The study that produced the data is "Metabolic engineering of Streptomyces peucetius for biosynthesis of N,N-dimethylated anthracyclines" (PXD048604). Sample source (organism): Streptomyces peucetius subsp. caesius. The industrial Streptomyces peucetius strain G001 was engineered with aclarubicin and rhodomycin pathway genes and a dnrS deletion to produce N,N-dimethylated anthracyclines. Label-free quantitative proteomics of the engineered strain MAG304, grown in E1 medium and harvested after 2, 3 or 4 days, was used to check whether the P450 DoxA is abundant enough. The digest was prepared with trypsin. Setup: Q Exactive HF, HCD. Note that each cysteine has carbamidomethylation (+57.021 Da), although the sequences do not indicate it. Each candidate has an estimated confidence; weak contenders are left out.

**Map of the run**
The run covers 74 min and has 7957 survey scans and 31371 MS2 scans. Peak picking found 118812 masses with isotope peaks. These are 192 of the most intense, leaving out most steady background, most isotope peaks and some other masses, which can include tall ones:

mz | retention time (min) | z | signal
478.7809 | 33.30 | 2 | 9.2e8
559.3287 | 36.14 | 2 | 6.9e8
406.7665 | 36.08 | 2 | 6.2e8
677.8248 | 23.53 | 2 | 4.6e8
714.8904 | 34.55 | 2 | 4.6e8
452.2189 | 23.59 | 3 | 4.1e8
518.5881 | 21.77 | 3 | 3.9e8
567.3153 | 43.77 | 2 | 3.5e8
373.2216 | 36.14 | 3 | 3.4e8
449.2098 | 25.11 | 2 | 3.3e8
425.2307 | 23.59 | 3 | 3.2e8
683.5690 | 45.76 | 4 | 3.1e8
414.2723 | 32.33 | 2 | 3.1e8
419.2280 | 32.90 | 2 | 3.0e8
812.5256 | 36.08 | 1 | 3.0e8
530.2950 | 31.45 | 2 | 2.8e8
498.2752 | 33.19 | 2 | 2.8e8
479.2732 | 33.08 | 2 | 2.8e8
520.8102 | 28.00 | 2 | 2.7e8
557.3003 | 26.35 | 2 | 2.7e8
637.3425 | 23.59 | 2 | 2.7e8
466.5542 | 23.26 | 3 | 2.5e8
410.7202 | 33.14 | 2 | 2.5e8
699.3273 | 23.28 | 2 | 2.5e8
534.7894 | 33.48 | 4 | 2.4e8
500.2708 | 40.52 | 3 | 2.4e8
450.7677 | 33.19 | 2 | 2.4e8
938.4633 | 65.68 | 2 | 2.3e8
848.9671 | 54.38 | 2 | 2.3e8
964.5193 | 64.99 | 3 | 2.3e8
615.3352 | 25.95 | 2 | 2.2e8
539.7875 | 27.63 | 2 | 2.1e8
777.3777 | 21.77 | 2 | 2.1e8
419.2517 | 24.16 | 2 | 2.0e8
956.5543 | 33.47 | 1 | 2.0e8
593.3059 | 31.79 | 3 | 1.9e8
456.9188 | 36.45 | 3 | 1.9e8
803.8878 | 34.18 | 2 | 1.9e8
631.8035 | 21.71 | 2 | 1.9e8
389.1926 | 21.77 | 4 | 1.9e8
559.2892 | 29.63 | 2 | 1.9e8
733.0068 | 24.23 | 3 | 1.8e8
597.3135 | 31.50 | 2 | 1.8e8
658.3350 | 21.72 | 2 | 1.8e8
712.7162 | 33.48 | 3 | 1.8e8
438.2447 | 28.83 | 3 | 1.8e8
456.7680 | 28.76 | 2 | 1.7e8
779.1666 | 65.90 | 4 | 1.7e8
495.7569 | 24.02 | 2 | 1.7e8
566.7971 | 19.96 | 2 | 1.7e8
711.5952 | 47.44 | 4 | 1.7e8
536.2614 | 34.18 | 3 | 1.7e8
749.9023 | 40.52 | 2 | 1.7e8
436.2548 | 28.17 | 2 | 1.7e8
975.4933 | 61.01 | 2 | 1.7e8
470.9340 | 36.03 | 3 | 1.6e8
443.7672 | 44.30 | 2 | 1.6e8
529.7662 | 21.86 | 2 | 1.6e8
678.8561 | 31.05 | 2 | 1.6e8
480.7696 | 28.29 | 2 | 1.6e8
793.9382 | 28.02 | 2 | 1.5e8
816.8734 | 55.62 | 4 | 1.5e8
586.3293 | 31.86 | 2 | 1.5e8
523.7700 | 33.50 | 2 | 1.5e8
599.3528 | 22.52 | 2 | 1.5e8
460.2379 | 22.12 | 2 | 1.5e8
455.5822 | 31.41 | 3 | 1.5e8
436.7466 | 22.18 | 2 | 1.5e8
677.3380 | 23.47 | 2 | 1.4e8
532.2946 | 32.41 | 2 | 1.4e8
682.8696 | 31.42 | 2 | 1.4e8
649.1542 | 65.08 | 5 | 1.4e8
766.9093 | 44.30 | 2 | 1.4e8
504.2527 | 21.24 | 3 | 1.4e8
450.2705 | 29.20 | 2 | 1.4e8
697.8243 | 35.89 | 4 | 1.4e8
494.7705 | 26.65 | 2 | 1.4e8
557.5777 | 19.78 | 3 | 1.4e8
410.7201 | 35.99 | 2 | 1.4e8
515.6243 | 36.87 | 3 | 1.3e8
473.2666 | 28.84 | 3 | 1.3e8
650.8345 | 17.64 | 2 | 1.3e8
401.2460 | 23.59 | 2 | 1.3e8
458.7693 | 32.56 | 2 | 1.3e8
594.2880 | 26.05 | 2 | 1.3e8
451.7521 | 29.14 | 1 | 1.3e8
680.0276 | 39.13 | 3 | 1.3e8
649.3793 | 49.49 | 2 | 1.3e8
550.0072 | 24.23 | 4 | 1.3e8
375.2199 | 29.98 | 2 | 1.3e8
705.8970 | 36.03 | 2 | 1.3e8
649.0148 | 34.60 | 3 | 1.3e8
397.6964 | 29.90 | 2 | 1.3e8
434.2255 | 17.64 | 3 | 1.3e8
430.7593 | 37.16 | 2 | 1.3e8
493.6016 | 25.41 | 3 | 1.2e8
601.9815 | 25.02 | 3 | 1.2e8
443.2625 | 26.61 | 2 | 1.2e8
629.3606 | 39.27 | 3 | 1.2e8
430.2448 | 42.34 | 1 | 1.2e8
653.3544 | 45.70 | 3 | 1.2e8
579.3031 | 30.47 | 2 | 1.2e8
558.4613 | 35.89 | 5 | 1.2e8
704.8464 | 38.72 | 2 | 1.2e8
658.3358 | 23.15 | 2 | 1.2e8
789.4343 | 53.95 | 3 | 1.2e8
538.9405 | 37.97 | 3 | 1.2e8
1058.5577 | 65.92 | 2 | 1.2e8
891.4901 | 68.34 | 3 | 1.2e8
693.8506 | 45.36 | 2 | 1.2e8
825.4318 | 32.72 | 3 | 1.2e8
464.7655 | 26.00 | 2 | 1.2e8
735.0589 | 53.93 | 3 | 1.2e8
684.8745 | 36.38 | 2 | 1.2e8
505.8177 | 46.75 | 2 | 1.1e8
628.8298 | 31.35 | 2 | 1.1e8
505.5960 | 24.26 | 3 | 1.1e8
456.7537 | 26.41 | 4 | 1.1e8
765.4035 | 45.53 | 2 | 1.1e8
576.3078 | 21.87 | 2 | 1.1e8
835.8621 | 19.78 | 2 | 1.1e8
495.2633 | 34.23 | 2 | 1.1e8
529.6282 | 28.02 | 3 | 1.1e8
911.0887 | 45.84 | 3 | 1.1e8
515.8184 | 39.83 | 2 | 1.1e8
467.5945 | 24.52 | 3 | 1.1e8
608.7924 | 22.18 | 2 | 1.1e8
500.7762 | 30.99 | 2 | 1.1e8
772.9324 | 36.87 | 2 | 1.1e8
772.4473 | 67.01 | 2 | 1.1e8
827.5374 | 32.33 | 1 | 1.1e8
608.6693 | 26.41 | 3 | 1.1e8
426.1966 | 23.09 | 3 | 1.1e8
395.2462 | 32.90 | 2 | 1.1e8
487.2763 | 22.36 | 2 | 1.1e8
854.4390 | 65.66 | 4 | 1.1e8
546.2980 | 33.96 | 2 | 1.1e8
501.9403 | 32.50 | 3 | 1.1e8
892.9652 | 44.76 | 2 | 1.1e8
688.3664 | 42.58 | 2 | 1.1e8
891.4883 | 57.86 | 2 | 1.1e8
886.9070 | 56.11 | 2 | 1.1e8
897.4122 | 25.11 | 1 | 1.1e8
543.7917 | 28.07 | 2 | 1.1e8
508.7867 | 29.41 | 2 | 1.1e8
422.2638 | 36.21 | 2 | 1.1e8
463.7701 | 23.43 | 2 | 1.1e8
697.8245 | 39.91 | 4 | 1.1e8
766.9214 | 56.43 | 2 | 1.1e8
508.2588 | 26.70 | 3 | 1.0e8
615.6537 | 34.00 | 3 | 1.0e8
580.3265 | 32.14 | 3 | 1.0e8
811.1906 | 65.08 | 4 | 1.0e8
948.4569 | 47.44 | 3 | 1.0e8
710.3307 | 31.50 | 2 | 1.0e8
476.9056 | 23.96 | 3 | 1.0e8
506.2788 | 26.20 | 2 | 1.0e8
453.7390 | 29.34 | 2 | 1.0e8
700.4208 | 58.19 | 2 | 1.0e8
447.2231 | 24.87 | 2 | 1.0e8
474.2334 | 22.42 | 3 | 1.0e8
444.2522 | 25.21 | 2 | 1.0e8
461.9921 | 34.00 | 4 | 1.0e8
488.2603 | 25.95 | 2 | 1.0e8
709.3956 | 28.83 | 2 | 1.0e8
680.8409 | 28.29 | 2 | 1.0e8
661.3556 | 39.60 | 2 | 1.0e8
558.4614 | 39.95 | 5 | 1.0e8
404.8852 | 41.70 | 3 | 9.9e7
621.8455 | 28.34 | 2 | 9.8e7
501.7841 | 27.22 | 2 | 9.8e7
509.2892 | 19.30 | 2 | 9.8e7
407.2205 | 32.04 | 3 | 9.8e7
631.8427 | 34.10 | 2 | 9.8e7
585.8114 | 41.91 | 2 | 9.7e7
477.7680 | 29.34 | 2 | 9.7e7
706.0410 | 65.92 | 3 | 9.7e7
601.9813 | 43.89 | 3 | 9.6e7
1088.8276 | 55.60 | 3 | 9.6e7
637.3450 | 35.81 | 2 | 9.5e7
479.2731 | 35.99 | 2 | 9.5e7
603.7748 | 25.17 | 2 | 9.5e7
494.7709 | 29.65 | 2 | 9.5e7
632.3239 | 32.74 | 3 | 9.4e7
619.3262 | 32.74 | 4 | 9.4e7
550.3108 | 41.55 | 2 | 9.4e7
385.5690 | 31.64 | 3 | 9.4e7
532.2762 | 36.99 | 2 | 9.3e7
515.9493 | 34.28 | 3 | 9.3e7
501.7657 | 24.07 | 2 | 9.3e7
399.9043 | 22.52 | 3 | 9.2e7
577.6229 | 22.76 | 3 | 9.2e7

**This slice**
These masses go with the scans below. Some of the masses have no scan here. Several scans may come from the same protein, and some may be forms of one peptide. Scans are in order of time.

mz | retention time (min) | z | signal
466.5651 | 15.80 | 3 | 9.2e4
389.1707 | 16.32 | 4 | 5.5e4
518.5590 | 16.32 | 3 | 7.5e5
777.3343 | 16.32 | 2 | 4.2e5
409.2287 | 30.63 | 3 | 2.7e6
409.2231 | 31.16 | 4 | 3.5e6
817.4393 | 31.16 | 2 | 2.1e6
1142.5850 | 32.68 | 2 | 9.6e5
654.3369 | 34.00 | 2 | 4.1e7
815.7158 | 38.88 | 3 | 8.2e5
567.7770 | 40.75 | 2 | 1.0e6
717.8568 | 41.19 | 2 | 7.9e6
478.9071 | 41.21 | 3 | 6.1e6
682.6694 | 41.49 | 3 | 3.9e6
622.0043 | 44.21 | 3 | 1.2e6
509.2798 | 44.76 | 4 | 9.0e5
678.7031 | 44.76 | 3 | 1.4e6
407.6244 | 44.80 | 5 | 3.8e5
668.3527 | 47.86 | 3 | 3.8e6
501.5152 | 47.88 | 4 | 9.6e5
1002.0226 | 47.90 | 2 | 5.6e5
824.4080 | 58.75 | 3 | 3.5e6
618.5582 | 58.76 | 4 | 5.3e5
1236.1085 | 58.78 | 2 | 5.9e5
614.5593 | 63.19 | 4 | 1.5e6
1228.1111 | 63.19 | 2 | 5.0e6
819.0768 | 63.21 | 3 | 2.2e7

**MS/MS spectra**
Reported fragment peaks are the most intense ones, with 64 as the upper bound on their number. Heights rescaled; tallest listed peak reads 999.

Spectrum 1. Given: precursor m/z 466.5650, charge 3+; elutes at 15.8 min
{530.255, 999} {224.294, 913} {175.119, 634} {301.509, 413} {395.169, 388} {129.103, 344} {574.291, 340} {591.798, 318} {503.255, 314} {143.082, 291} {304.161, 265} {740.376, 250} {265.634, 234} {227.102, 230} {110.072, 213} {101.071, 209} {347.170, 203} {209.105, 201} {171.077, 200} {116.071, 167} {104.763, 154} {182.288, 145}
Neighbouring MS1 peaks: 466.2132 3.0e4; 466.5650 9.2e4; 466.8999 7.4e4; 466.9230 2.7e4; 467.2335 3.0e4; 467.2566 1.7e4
Candidate sequences: none found

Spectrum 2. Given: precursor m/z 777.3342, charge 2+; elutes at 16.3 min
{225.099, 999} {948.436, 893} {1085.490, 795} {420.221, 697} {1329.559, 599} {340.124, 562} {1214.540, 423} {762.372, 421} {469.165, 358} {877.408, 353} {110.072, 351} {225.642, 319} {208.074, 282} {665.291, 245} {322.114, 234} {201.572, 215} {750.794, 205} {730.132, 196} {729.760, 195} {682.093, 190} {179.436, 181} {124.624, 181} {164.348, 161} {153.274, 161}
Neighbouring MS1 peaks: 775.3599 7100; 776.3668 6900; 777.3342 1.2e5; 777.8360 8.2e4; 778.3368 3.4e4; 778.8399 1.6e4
Candidate sequences:
1. SHDEHADNLDTSGR | 0.99
Ion assignments: 225.099 (b2) | 948.436 (y9) | 1085.490 (y10) | 420.221 (y4) | 1329.559 (y12) | 340.124 (b3) | 1214.540 (y11) | 762.372 (y7) | 469.165 (b4) | 877.408 (y8) | 110.072 (H immonium) | 665.291 (y12(2+)) | 322.114 (b3-H2O)

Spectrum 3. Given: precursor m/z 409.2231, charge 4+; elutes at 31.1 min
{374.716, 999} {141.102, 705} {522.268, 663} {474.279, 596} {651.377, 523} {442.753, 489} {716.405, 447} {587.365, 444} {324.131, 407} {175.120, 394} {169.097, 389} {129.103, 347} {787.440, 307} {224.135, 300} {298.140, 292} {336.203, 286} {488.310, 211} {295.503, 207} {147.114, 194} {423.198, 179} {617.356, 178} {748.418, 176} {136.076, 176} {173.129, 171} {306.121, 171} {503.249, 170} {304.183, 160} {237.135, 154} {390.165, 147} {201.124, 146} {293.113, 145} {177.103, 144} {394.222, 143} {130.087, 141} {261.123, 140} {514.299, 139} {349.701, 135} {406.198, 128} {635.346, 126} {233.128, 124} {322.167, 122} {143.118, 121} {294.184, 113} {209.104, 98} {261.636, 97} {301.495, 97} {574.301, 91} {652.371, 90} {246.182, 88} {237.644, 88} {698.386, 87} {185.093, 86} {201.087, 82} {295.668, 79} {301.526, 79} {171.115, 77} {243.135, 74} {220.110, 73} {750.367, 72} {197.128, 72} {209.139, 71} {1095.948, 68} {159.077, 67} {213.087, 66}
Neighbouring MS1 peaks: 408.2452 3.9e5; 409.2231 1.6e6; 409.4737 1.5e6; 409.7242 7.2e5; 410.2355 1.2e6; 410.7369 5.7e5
Candidate sequences:
1. VVHADIDPAEIGKNR | 0.99
Ion assignments: 522.268 (b5) | 474.279 (y4) | 442.753 (y8(2+)) | 716.405 (y6) | 587.365 (y5) | 324.131 (int HAD) | 175.120 (y1) | 787.440 (y7) | 298.140 (int PAE) | 336.203 (b3) | 295.503 (y8(3+)) | 423.198 (int VHAD) | 394.222 (y7(2+)) | 349.701 (y6-H2O(2+)) | 635.346 (b6) | 294.184 (y5(2+)) | 261.636 (b5(2+)) | 237.644 (y4(2+)) | 698.386 (y6-H2O) | 750.367 (b7)

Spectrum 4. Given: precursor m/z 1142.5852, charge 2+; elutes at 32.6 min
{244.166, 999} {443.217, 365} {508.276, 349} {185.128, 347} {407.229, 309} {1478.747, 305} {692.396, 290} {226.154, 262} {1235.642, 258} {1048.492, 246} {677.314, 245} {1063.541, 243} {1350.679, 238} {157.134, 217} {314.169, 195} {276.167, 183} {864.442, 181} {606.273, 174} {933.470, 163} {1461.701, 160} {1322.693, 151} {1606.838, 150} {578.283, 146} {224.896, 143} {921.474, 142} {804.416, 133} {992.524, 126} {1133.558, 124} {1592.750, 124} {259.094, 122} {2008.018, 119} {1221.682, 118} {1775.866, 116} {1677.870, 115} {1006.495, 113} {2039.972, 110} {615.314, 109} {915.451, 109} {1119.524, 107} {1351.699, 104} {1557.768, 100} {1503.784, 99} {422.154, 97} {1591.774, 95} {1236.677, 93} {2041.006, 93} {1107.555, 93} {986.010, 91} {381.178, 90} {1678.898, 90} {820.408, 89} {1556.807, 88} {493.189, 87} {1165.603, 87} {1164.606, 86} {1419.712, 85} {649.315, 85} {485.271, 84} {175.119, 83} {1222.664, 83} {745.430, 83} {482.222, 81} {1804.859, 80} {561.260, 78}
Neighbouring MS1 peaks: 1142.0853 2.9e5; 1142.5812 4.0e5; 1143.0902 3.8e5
Candidate sequences:
1. ALEEYAKQDATAKGDAITYPK isolated at M+1 | 0.99
Ion assignments: 244.166 (y2) | 443.217 (b4) | 508.276 (y4) | 185.128 (b2) | 407.229 (y3) | 1478.747 (y14) | 692.396 (y6) | 226.154 (y2-H2O) | 1235.642 (y12) | 1048.492 (b9) | 677.314 (b6) | 1350.679 (y13) | 157.134 (a2) | 314.169 (b3) | 864.442 (y8) | 606.273 (b5) | 933.470 (b8) | 1461.701 (y14-NH3) | 1606.838 (y15) | 578.283 (a5) | 992.524 (y9) | 1133.558 (p-NH3(2+)) | 259.094 (int EE) | 1775.866 (b17) | 1677.870 (y16) | 2039.972 (b19) | 915.451 (b8-H2O) | 1119.524 (b10) | 422.154 (int EEY) | 1591.774 (b15) | 493.189 (int EEYA) | 1165.603 (y11 M+1) | 1164.606 (y11) | 1419.712 (b13) | 649.315 (a6)

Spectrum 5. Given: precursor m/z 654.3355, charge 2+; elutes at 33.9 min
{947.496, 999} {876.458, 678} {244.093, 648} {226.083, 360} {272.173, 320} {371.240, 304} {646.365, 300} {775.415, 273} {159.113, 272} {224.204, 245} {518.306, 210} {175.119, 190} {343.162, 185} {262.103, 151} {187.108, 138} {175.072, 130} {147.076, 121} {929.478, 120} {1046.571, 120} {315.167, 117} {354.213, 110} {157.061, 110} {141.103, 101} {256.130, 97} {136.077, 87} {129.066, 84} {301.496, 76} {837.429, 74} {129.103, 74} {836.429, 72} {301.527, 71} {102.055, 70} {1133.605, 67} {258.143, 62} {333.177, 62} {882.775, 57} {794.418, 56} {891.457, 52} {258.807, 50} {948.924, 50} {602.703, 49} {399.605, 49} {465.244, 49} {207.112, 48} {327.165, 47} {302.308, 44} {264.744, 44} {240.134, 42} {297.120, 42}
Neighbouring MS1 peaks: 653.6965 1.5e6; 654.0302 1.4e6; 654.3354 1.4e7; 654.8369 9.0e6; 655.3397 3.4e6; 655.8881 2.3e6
Candidate sequences:
1. SSSVATEQFPVR | 0.99
Ion assignments: 947.496 (y8) | 876.458 (y7) | 244.093 (b3-H2O) | 371.240 (y3) | 646.365 (y5) | 775.415 (y6) | 159.113 (int SV-CO) | 518.306 (y4) | 175.119 (y1) | 343.162 (b4-H2O) | 262.103 (b3) | 187.108 (int SV) | 175.072 (b2) | 147.076 (a2) | 929.478 (y8-H2O) | 1046.571 (y9) | 354.213 (y3-NH3) | 157.061 (b2-H2O) | 102.055 (E immonium) | 1133.605 (y10) | 465.244 (y8-H2O(2+))

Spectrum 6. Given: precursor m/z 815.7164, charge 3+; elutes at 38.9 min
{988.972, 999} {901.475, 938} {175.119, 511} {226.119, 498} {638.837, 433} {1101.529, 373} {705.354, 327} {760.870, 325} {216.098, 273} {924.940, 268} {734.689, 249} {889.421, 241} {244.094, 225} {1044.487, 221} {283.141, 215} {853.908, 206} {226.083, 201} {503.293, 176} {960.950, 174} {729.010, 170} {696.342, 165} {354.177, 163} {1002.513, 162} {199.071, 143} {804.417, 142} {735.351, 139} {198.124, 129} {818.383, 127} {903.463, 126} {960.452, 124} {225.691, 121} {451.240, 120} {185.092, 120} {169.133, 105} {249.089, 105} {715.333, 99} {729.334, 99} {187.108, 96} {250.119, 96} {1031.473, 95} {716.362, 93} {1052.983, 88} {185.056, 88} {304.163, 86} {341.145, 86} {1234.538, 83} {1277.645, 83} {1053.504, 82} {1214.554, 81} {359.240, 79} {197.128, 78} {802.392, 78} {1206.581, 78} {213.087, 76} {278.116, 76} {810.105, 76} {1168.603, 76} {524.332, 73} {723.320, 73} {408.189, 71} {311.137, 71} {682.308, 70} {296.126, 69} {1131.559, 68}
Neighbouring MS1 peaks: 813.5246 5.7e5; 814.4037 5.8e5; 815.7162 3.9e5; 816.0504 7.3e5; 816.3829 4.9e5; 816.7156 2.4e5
Candidate sequences:
1. NEPQGAAAADEDSYENELPLRR | 0.99
Ion assignments: 988.972 (y18(2+)) | 175.119 (y1) | 226.119 (int PQ) | 638.837 (y10(2+)) | 1101.529 (y20(2+)) | 760.870 (y12(2+)) | 216.098 (a2) | 924.940 (y16(2+)) | 734.689 (y20(3+)) | 889.421 (y15(2+)) | 244.094 (b2) | 1044.487 (y19-NH3(2+)) | 283.141 (int PQG) | 853.908 (y14(2+)) | 226.083 (b2-H2O) | 960.950 (y17(2+) M+1) | 696.342 (y11(2+)) | 354.177 (int PQGA) | 198.124 (int PQ-CO) | 818.383 (y13(2+)) | 960.452 (y17(2+)) | 1052.983 (y19(2+)) | 341.145 (b3) | 524.332 (y4-NH3)

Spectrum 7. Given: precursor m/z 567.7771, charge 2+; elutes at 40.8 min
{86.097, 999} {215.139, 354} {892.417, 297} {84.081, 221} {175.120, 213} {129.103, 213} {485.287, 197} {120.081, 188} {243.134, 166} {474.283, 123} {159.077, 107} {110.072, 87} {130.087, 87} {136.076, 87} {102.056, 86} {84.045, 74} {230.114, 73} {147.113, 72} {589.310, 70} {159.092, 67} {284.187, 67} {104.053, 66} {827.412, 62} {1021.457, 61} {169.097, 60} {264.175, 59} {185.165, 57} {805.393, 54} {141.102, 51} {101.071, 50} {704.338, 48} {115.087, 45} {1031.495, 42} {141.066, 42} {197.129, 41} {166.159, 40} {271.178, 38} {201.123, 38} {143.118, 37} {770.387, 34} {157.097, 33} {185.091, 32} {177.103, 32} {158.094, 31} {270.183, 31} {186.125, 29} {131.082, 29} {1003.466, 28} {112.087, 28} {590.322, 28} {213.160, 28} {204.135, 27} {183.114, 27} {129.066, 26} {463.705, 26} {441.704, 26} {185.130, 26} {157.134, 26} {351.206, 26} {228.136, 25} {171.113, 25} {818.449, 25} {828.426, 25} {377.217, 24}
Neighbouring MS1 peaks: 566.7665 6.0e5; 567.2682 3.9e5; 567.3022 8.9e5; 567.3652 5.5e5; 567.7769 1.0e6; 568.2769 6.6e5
Candidate sequences:
1. IESTDDWLR | 0.99
Ion assignments: 86.097 (L/I immonium) | 215.139 (a2) | 892.417 (y7) | 175.120 (y1) | 243.134 (b2) | 474.283 (y3) | 102.056 (E immonium) | 84.045 (E-H2O immonium) | 589.310 (y4) | 159.092 (W immonium) | 1021.457 (y8) | 805.393 (y6) | 704.338 (y5) | 271.178 (y2-NH3) | 158.094 (y1-NH3) | 112.087 (R-NH3 immonium)
Probable second peptide in the scan: TGAAGVLVGFGGGAAHTTR, 3+, precursor 567.30. Ions: 159.077 (b2) | 230.114 (b3) | 377.217 (y3) | 770.387 (y8) | 827.412 (y9)

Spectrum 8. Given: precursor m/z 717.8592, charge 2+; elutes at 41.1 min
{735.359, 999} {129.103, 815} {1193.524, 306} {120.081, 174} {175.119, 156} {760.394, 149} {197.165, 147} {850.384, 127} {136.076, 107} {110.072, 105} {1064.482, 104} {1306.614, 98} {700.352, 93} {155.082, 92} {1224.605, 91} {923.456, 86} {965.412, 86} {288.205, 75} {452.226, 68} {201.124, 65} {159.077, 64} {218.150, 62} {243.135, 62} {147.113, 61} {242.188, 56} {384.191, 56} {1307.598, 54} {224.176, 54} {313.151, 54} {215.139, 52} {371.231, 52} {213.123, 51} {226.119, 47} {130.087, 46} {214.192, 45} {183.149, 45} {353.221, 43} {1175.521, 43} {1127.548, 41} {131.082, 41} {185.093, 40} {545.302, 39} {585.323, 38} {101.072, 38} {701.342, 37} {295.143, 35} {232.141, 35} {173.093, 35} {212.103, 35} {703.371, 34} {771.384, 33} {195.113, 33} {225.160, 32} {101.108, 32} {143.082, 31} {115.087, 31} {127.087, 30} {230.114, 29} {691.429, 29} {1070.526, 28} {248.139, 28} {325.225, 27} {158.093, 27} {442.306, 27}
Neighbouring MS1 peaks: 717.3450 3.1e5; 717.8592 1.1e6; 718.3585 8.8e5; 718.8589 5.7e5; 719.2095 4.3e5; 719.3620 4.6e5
Candidate sequences:
1. KLEVDDPWGYGR | 0.50
2. KIEVDDPWGYGR | 0.50
Leucine and isoleucine cannot be told apart here.
Ion assignments (best match): 735.359 (y6) | 1193.524 (y10) | 175.119 (y1) | 850.384 (y7) | 136.076 (Y immonium) | 1064.482 (y9) | 1306.614 (y11) | 700.352 (b6) | 965.412 (y8) | 452.226 (y4) | 243.135 (int LE) | 242.188 (b2) | 224.176 (b2-H2O) | 215.139 (int LE-CO) | 371.231 (b3) | 214.192 (a2) | 353.221 (b3-H2O) | 1175.521 (y10-H2O) | 585.323 (b5) | 232.141 (y2) | 225.160 (b2-NH3) | 101.108 (a1) | 158.093 (y1-NH3)

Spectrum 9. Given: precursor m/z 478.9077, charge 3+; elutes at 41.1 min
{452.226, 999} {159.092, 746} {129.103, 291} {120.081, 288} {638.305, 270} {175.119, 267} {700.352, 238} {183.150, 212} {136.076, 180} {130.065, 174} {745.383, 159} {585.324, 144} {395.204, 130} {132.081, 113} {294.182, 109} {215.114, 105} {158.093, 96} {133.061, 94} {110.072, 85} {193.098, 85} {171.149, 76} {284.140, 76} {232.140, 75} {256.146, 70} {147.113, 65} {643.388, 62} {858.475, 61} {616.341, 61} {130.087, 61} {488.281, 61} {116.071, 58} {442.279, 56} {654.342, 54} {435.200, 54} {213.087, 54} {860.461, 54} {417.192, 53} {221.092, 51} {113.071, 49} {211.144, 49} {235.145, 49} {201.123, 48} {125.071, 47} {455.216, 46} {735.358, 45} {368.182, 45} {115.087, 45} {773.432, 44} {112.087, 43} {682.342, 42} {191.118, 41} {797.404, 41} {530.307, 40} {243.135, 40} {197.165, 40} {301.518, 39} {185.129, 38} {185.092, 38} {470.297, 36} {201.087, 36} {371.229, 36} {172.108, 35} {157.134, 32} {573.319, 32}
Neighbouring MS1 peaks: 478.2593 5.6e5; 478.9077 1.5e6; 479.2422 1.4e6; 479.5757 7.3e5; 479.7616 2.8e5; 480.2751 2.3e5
Candidate sequences:
1. KLEVDDPWGYGR | 0.50
2. KIEVDDPWGYGR | 0.50
Leucine and isoleucine cannot be told apart here.
Ion assignments (best match): 452.226 (y4) | 159.092 (W immonium) | 638.305 (y5) | 175.119 (y1) | 700.352 (b6) | 136.076 (Y immonium) | 585.324 (b5) | 395.204 (y3) | 215.114 (y2-NH3) | 158.093 (y1-NH3) | 193.098 (int GY-CO) | 284.140 (int PW) | 232.140 (y2) | 256.146 (int PW-CO) | 435.200 (y4-NH3) | 213.087 (int DP) | 221.092 (int GY) | 735.358 (y6) | 368.182 (y6(2+)) | 112.087 (R-NH3 immonium) | 682.342 (b6-H2O) | 797.404 (b7) | 243.135 (int LE) | 185.092 (int DP-CO) | 470.297 (b4) | 371.229 (b3)

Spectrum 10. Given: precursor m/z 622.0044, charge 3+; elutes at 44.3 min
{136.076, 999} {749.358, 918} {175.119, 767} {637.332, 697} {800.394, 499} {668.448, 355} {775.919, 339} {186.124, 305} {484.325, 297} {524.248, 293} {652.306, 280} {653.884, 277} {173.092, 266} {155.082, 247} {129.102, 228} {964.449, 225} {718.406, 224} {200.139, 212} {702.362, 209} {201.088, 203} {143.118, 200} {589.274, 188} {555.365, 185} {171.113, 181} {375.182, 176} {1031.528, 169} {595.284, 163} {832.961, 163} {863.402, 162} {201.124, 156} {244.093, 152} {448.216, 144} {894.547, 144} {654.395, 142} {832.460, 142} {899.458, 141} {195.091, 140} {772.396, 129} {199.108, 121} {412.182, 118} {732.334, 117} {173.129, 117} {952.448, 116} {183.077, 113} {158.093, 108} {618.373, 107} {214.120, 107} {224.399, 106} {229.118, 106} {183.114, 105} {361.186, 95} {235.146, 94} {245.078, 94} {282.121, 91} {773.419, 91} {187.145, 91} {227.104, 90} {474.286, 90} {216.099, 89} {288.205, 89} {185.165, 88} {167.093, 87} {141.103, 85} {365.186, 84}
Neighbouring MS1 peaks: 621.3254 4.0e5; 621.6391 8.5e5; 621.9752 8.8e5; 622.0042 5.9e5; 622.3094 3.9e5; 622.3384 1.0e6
Candidate sequences:
1. EALDEAARNPELAPLVR | 0.99
Ion assignments: 175.119 (y1) | 668.448 (y6) | 775.919 (y14(2+)) | 484.325 (y4) | 653.884 (y12(2+)) | 173.092 (a2) | 718.406 (y13(2+)) | 201.088 (b2) | 555.365 (y5) | 832.961 (y15(2+) M+1) | 894.547 (y8) | 832.460 (y15(2+)) | 952.448 (b9-H2O) | 183.077 (b2-H2O) | 158.093 (y1-NH3) | 618.373 (y11(2+))
Probable second peptide in the scan: HGSLELYVTNPGFSGER, 3+, precursor 621.64. Ions: 282.121 (b3) | 361.186 (y3) | 448.216 (y4) | 524.248 (b5) | 595.284 (y5) | 637.332 (b6) | 652.306 (y6) | 749.358 (y7) | 800.394 (b7) | 863.402 (y8) | 899.458 (b8) | 964.449 (y9)

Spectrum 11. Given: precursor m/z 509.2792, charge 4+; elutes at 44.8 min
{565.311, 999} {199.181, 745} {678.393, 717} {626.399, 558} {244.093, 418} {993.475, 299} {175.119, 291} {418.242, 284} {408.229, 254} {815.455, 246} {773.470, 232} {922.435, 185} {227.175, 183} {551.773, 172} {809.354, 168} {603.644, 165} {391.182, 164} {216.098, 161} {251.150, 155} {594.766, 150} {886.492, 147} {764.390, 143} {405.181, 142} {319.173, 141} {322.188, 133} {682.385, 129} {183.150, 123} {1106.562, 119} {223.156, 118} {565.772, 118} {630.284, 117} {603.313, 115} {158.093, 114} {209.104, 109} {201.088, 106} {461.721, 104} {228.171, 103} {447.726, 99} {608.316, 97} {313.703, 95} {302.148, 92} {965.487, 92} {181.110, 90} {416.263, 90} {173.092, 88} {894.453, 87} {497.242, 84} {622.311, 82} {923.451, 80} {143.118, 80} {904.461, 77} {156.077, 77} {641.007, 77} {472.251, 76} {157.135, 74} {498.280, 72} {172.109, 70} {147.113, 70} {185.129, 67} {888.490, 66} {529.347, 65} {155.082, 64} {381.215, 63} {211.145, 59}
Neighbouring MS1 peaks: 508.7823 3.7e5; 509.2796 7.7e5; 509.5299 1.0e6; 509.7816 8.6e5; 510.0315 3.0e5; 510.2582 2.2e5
Candidate sequences:
1. LLAEDERAHLAHLFVSGR | 0.99
Ion assignments: 565.311 (y5) | 199.181 (a2) | 678.393 (y6) | 175.119 (y1) | 418.242 (y4) | 408.229 (y7(2+)) | 815.455 (y7) | 227.175 (b2) | 603.644 (y16(3+) M+1) | 251.150 (int HL) | 886.492 (y8) | 319.173 (y3) | 322.188 (int AHL) | 682.385 (y12(2+)) | 223.156 (int HL-CO) | 603.313 (y16(3+)) | 158.093 (y1-NH3) | 209.104 (int AH) | 201.088 (int AE) | 302.148 (y3-NH3) | 181.110 (int AH-CO) | 173.092 (int AE-CO) | 904.461 (y16(2+)) | 641.007 (y17(3+)) | 157.135 (int LA-CO) | 498.280 (y13(3+)) | 185.129 (int LA)

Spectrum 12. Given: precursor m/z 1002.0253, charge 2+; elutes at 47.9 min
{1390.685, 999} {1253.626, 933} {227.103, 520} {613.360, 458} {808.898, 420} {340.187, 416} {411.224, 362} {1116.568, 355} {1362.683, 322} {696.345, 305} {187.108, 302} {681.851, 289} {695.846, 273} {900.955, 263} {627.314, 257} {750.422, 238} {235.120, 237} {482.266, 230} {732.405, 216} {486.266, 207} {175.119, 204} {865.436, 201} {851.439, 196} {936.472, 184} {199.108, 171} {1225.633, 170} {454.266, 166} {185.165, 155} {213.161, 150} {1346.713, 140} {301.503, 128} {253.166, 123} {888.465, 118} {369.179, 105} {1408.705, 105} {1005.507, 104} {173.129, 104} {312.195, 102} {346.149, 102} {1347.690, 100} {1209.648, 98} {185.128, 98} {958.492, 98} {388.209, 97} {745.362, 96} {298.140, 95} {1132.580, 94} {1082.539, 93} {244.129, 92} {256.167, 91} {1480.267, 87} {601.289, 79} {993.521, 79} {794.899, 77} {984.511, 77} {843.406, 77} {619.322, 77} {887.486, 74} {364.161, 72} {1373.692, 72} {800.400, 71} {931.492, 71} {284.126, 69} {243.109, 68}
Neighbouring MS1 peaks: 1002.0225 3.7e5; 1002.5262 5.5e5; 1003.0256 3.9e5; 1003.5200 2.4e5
Candidate sequences:
1. IRSESPAFDLHHPEIAAL | 0.99
Ion assignments: 1390.685 (b12) | 1253.626 (b11) | 227.103 (int PE) | 613.360 (y6) | 808.898 (b14(2+)) | 340.187 (int PEI) | 411.224 (int PEIA) | 1116.568 (b10) | 1362.683 (a12) | 696.345 (b12(2+) M+1) | 695.846 (b12(2+)) | 900.955 (b16(2+)) | 627.314 (b11(2+)) | 235.120 (int HP) | 732.405 (y7-H2O) | 486.266 (b4) | 865.436 (b15(2+)) | 936.472 (b17(2+)) | 199.108 (int PE-CO) | 1225.633 (a11) | 253.166 (b2-NH3) | 888.465 (b8) | 346.149 (int HPE-H2O) | 185.128 (y2-H2O) | 388.209 (int LHH) | 256.167 (y3-H2O) | 364.161 (int HPE)

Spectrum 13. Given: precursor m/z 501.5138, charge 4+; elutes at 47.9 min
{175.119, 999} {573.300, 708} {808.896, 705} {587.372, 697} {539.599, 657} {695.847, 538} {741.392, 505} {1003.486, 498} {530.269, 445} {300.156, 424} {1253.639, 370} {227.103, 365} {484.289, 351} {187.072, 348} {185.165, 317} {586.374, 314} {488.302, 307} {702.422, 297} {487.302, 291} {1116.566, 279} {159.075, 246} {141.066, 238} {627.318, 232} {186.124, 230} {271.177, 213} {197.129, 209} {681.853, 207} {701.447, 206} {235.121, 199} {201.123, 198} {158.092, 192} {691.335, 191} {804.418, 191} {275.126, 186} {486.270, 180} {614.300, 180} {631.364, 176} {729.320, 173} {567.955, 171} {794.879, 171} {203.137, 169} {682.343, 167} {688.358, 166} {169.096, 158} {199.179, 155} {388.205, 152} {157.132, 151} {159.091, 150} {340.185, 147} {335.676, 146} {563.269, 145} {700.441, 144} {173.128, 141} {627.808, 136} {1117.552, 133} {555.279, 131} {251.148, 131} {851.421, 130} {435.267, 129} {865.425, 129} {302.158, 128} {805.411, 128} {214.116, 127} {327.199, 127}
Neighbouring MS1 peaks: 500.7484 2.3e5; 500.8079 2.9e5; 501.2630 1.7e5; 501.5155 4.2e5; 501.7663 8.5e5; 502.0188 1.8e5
The same neutral mass as scan 12, at another charge and at about the same time. Shared peaks include scan 12's b4, b10, b11, b11(2+), b12(2+), b14(2+) and b15(2+).
Candidate sequences:
1. IRSESPAFDLHHPEIAAL | 0.99
Ion assignments: 573.300 (b5) | 808.896 (b14(2+)) | 539.599 (b14(3+)) | 695.847 (b12(2+)) | 741.392 (b7) | 1003.486 (b9) | 1253.639 (b11) | 1116.566 (b10) | 627.318 (b11(2+)) | 235.121 (b4-NH3(2+)) | 486.270 (b4) | 203.137 (y2) | 340.185 (int PEI) | 335.676 (b6(2+)) | 865.425 (b15(2+))

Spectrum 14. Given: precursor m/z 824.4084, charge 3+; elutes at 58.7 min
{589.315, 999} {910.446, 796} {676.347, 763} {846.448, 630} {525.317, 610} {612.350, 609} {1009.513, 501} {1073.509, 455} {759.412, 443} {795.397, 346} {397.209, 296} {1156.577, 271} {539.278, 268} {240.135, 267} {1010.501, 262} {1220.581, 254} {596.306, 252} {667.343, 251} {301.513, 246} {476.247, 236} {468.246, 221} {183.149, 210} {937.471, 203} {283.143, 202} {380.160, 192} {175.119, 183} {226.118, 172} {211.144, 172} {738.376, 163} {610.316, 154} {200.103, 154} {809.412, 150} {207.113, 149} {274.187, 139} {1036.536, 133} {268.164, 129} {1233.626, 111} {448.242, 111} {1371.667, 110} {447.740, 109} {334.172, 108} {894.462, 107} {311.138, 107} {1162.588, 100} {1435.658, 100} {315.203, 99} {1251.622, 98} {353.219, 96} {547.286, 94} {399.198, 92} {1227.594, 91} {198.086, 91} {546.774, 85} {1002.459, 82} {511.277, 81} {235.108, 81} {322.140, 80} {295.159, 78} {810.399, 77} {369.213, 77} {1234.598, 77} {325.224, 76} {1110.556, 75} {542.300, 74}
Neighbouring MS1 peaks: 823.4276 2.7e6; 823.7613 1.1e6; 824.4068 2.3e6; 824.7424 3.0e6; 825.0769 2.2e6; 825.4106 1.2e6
Candidate sequences:
1. AAPLGEAGAAQVGSAFYSFSPAM[+15.9949]VR | 0.99
Ion assignments: 589.315 (y5) | 910.446 (y8) | 676.347 (y6) | 846.448 (y8-CH4SO) | 525.317 (y5-CH4SO) | 612.350 (y6-CH4SO) | 1009.513 (y9-CH4SO) | 1073.509 (y9) | 759.412 (y7-CH4SO) | 397.209 (int PLGE) | 1156.577 (y23-NH3(2+)) | 539.278 (b6) | 240.135 (b3) | 1220.581 (y10) | 667.343 (b8) | 468.246 (int PLGEA) | 183.149 (int PL-CO) | 937.471 (b11) | 283.143 (int FY-CO) | 175.119 (y1) | 211.144 (int PL) | 738.376 (b9) | 610.316 (b7) | 200.103 (int AQ) | 809.412 (b10) | 207.113 (int SF-CO) | 274.187 (y2) | 1036.536 (b12) | 268.164 (int PLG) | 1233.626 (b15-H2O) | 1371.667 (y13-CH4SO) | 311.138 (int FY) | 1162.588 (b14-H2O) | 1435.658 (y13) | 1251.622 (b15) | 353.219 (b4) | 235.108 (int SF) | 322.140 (int SFS) | 295.159 (y5(2+)) | 1234.598 (b15-NH3) | 325.224 (a4)

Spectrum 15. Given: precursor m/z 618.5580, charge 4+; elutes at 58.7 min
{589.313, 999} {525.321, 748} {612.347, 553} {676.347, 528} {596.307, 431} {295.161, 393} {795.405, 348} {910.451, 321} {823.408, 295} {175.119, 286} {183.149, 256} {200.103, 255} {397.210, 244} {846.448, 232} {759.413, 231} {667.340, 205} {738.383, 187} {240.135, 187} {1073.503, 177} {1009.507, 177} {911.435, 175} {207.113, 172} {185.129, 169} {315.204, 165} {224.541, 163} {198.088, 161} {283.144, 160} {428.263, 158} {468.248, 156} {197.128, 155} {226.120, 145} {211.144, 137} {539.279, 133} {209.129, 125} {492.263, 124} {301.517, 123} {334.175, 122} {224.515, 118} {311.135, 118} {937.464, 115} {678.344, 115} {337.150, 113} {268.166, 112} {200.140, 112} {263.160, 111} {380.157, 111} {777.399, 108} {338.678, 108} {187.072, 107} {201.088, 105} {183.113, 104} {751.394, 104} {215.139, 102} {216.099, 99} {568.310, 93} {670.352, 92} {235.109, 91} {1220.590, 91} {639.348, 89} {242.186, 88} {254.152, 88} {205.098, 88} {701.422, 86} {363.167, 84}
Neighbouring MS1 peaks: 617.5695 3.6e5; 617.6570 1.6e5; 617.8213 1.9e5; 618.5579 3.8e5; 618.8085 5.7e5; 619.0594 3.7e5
The same neutral mass as scan 14, at another charge and at about the same time. Recurring here: scan 14's b11, y1, y5, y5(2+), y6, y8, y9 and y10.
Candidate sequences:
1. AAPLGEAGAAQVGSAFYSFSPAM[+15.9949]VR | 0.99
Ion assignments: 589.313 (y5) | 612.347 (y6-CH4SO) | 676.347 (y6) | 295.161 (y5(2+)) | 910.451 (y8) | 823.408 (y7) | 175.119 (y1) | 200.103 (int AGA) | 397.210 (int PLGE) | 846.448 (y8-CH4SO) | 759.413 (y7-CH4SO) | 667.340 (b8) | 738.383 (b9) | 240.135 (b3) | 1073.503 (y9) | 1009.507 (y9-CH4SO) | 198.088 (int GSA-H2O) | 428.263 (y4-CH4SO) | 468.248 (int PLGEA) | 539.279 (b6) | 492.263 (y4) | 937.464 (b11) | 268.166 (int PLG) | 263.160 (y5-CH4SO(2+)) | 338.678 (y6(2+)) | 216.099 (int GSA) | 1220.590 (y10) | 639.348 (a8) | 363.167 (int GSAF)

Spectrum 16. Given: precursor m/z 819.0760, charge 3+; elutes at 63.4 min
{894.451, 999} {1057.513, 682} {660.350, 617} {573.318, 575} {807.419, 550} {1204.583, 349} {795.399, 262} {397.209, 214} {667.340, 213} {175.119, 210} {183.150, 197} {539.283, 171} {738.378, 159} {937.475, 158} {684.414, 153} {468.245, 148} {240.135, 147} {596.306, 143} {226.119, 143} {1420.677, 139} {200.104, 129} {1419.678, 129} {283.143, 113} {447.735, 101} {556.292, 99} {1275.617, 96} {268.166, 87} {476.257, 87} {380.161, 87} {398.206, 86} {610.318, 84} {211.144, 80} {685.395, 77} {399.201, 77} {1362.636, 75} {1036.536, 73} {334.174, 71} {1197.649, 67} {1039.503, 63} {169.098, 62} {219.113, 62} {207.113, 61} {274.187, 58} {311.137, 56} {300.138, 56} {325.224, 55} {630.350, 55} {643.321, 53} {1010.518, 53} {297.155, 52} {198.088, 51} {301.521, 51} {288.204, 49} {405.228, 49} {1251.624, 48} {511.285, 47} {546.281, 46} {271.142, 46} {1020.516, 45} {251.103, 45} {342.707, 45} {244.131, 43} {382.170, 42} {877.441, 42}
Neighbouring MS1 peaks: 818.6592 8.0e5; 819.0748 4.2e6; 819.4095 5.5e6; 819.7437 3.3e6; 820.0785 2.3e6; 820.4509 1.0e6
Compared with scan 15, this peptide measures about 16.00 Da lighter. The peaks in common include that scan's b3, b6, b8, b9, b11 and y1. Shifted by that mass: that scan's y5 to 573.318, y6 to 660.350, y7 to 807.419, y8 to 894.451, y9 to 1057.513.
Candidate sequences:
1. AAPLGEAGAAQVGSAFYSFSPAMVR | 0.99
Ion assignments: 894.451 (y8) | 1057.513 (y9) | 660.350 (y6) | 573.318 (y5) | 807.419 (y7) | 1204.583 (y10) | 795.399 (y24(3+)) | 397.209 (int PLGE) | 667.340 (b8) | 175.119 (y1) | 183.150 (int PL-CO) | 539.283 (b6) | 738.378 (b9) | 937.475 (b11) | 468.245 (int PLGEA) | 240.135 (b3) | 226.119 (int VGS-H2O) | 1420.677 (y13 M+1) | 200.104 (int AQ) | 1419.678 (y13) | 283.143 (int FY-CO) | 556.292 (y5-NH3) | 1275.617 (y11) | 268.166 (int PLG) | 610.318 (b7) | 211.144 (int PL) | 1036.536 (b12) | 1039.503 (y9-H2O) | 169.098 (int AP) | 219.113 (int AF) | 274.187 (y2) | 311.137 (int FY) | 300.138 (int PAM) | 643.321 (y6-NH3) | 405.228 (y3) | 1251.624 (b15) | 511.285 (a6) | 271.142 (int AAQ) | 251.103 (int YS) | 244.131 (int VGS)

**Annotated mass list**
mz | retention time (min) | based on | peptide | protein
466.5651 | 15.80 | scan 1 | not assigned | -
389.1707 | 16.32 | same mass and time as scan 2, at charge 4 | SHDEHADNLDTSGR | -
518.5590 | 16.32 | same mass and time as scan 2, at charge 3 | SHDEHADNLDTSGR | -
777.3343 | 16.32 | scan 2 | SHDEHADNLDTSGR | -
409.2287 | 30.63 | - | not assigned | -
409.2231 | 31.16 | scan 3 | VVHADIDPAEIGKNR | -
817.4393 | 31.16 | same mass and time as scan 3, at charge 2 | VVHADIDPAEIGKNR | -
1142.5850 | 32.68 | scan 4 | ALEEYAKQDATAKGDAITYPK isolated at M+1 | -
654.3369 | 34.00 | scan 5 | SSSVATEQFPVR | -
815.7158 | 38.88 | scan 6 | NEPQGAAAADEDSYENELPLRR | ctaD
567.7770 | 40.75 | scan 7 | IESTDDWLR | -
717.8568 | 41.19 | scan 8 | KLEVDDPWGYGR (I or L uncertain) | ctaD
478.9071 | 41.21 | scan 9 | KLEVDDPWGYGR (I or L uncertain) | ctaD
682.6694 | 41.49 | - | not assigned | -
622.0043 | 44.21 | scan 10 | EALDEAARNPELAPLVR | -
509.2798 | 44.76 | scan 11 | LLAEDERAHLAHLFVSGR | -
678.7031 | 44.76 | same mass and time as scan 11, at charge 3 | LLAEDERAHLAHLFVSGR | -
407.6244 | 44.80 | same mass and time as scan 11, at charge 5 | LLAEDERAHLAHLFVSGR | -
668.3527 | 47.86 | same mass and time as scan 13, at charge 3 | IRSESPAFDLHHPEIAAL | ctaD
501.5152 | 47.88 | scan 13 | IRSESPAFDLHHPEIAAL | ctaD
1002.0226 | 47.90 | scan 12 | IRSESPAFDLHHPEIAAL | ctaD
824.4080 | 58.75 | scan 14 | AAPLGEAGAAQVGSAFYSFSPAM[+15.9949]VR | -
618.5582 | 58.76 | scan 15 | AAPLGEAGAAQVGSAFYSFSPAM[+15.9949]VR | -
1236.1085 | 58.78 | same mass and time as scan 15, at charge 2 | AAPLGEAGAAQVGSAFYSFSPAM[+15.9949]VR | -
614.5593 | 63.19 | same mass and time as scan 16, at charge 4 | AAPLGEAGAAQVGSAFYSFSPAMVR | -
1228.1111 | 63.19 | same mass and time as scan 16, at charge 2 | AAPLGEAGAAQVGSAFYSFSPAMVR | -
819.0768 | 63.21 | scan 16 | AAPLGEAGAAQVGSAFYSFSPAMVR | -

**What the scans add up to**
- Scans 6, 8, 9, 12 and 13: 3 peptides of Cytochrome c oxidase subunit 1 (ctaD, A0ABY6I7G4). These scans cover residues 5-26, 509-520 and 541-558 of its 582 residues.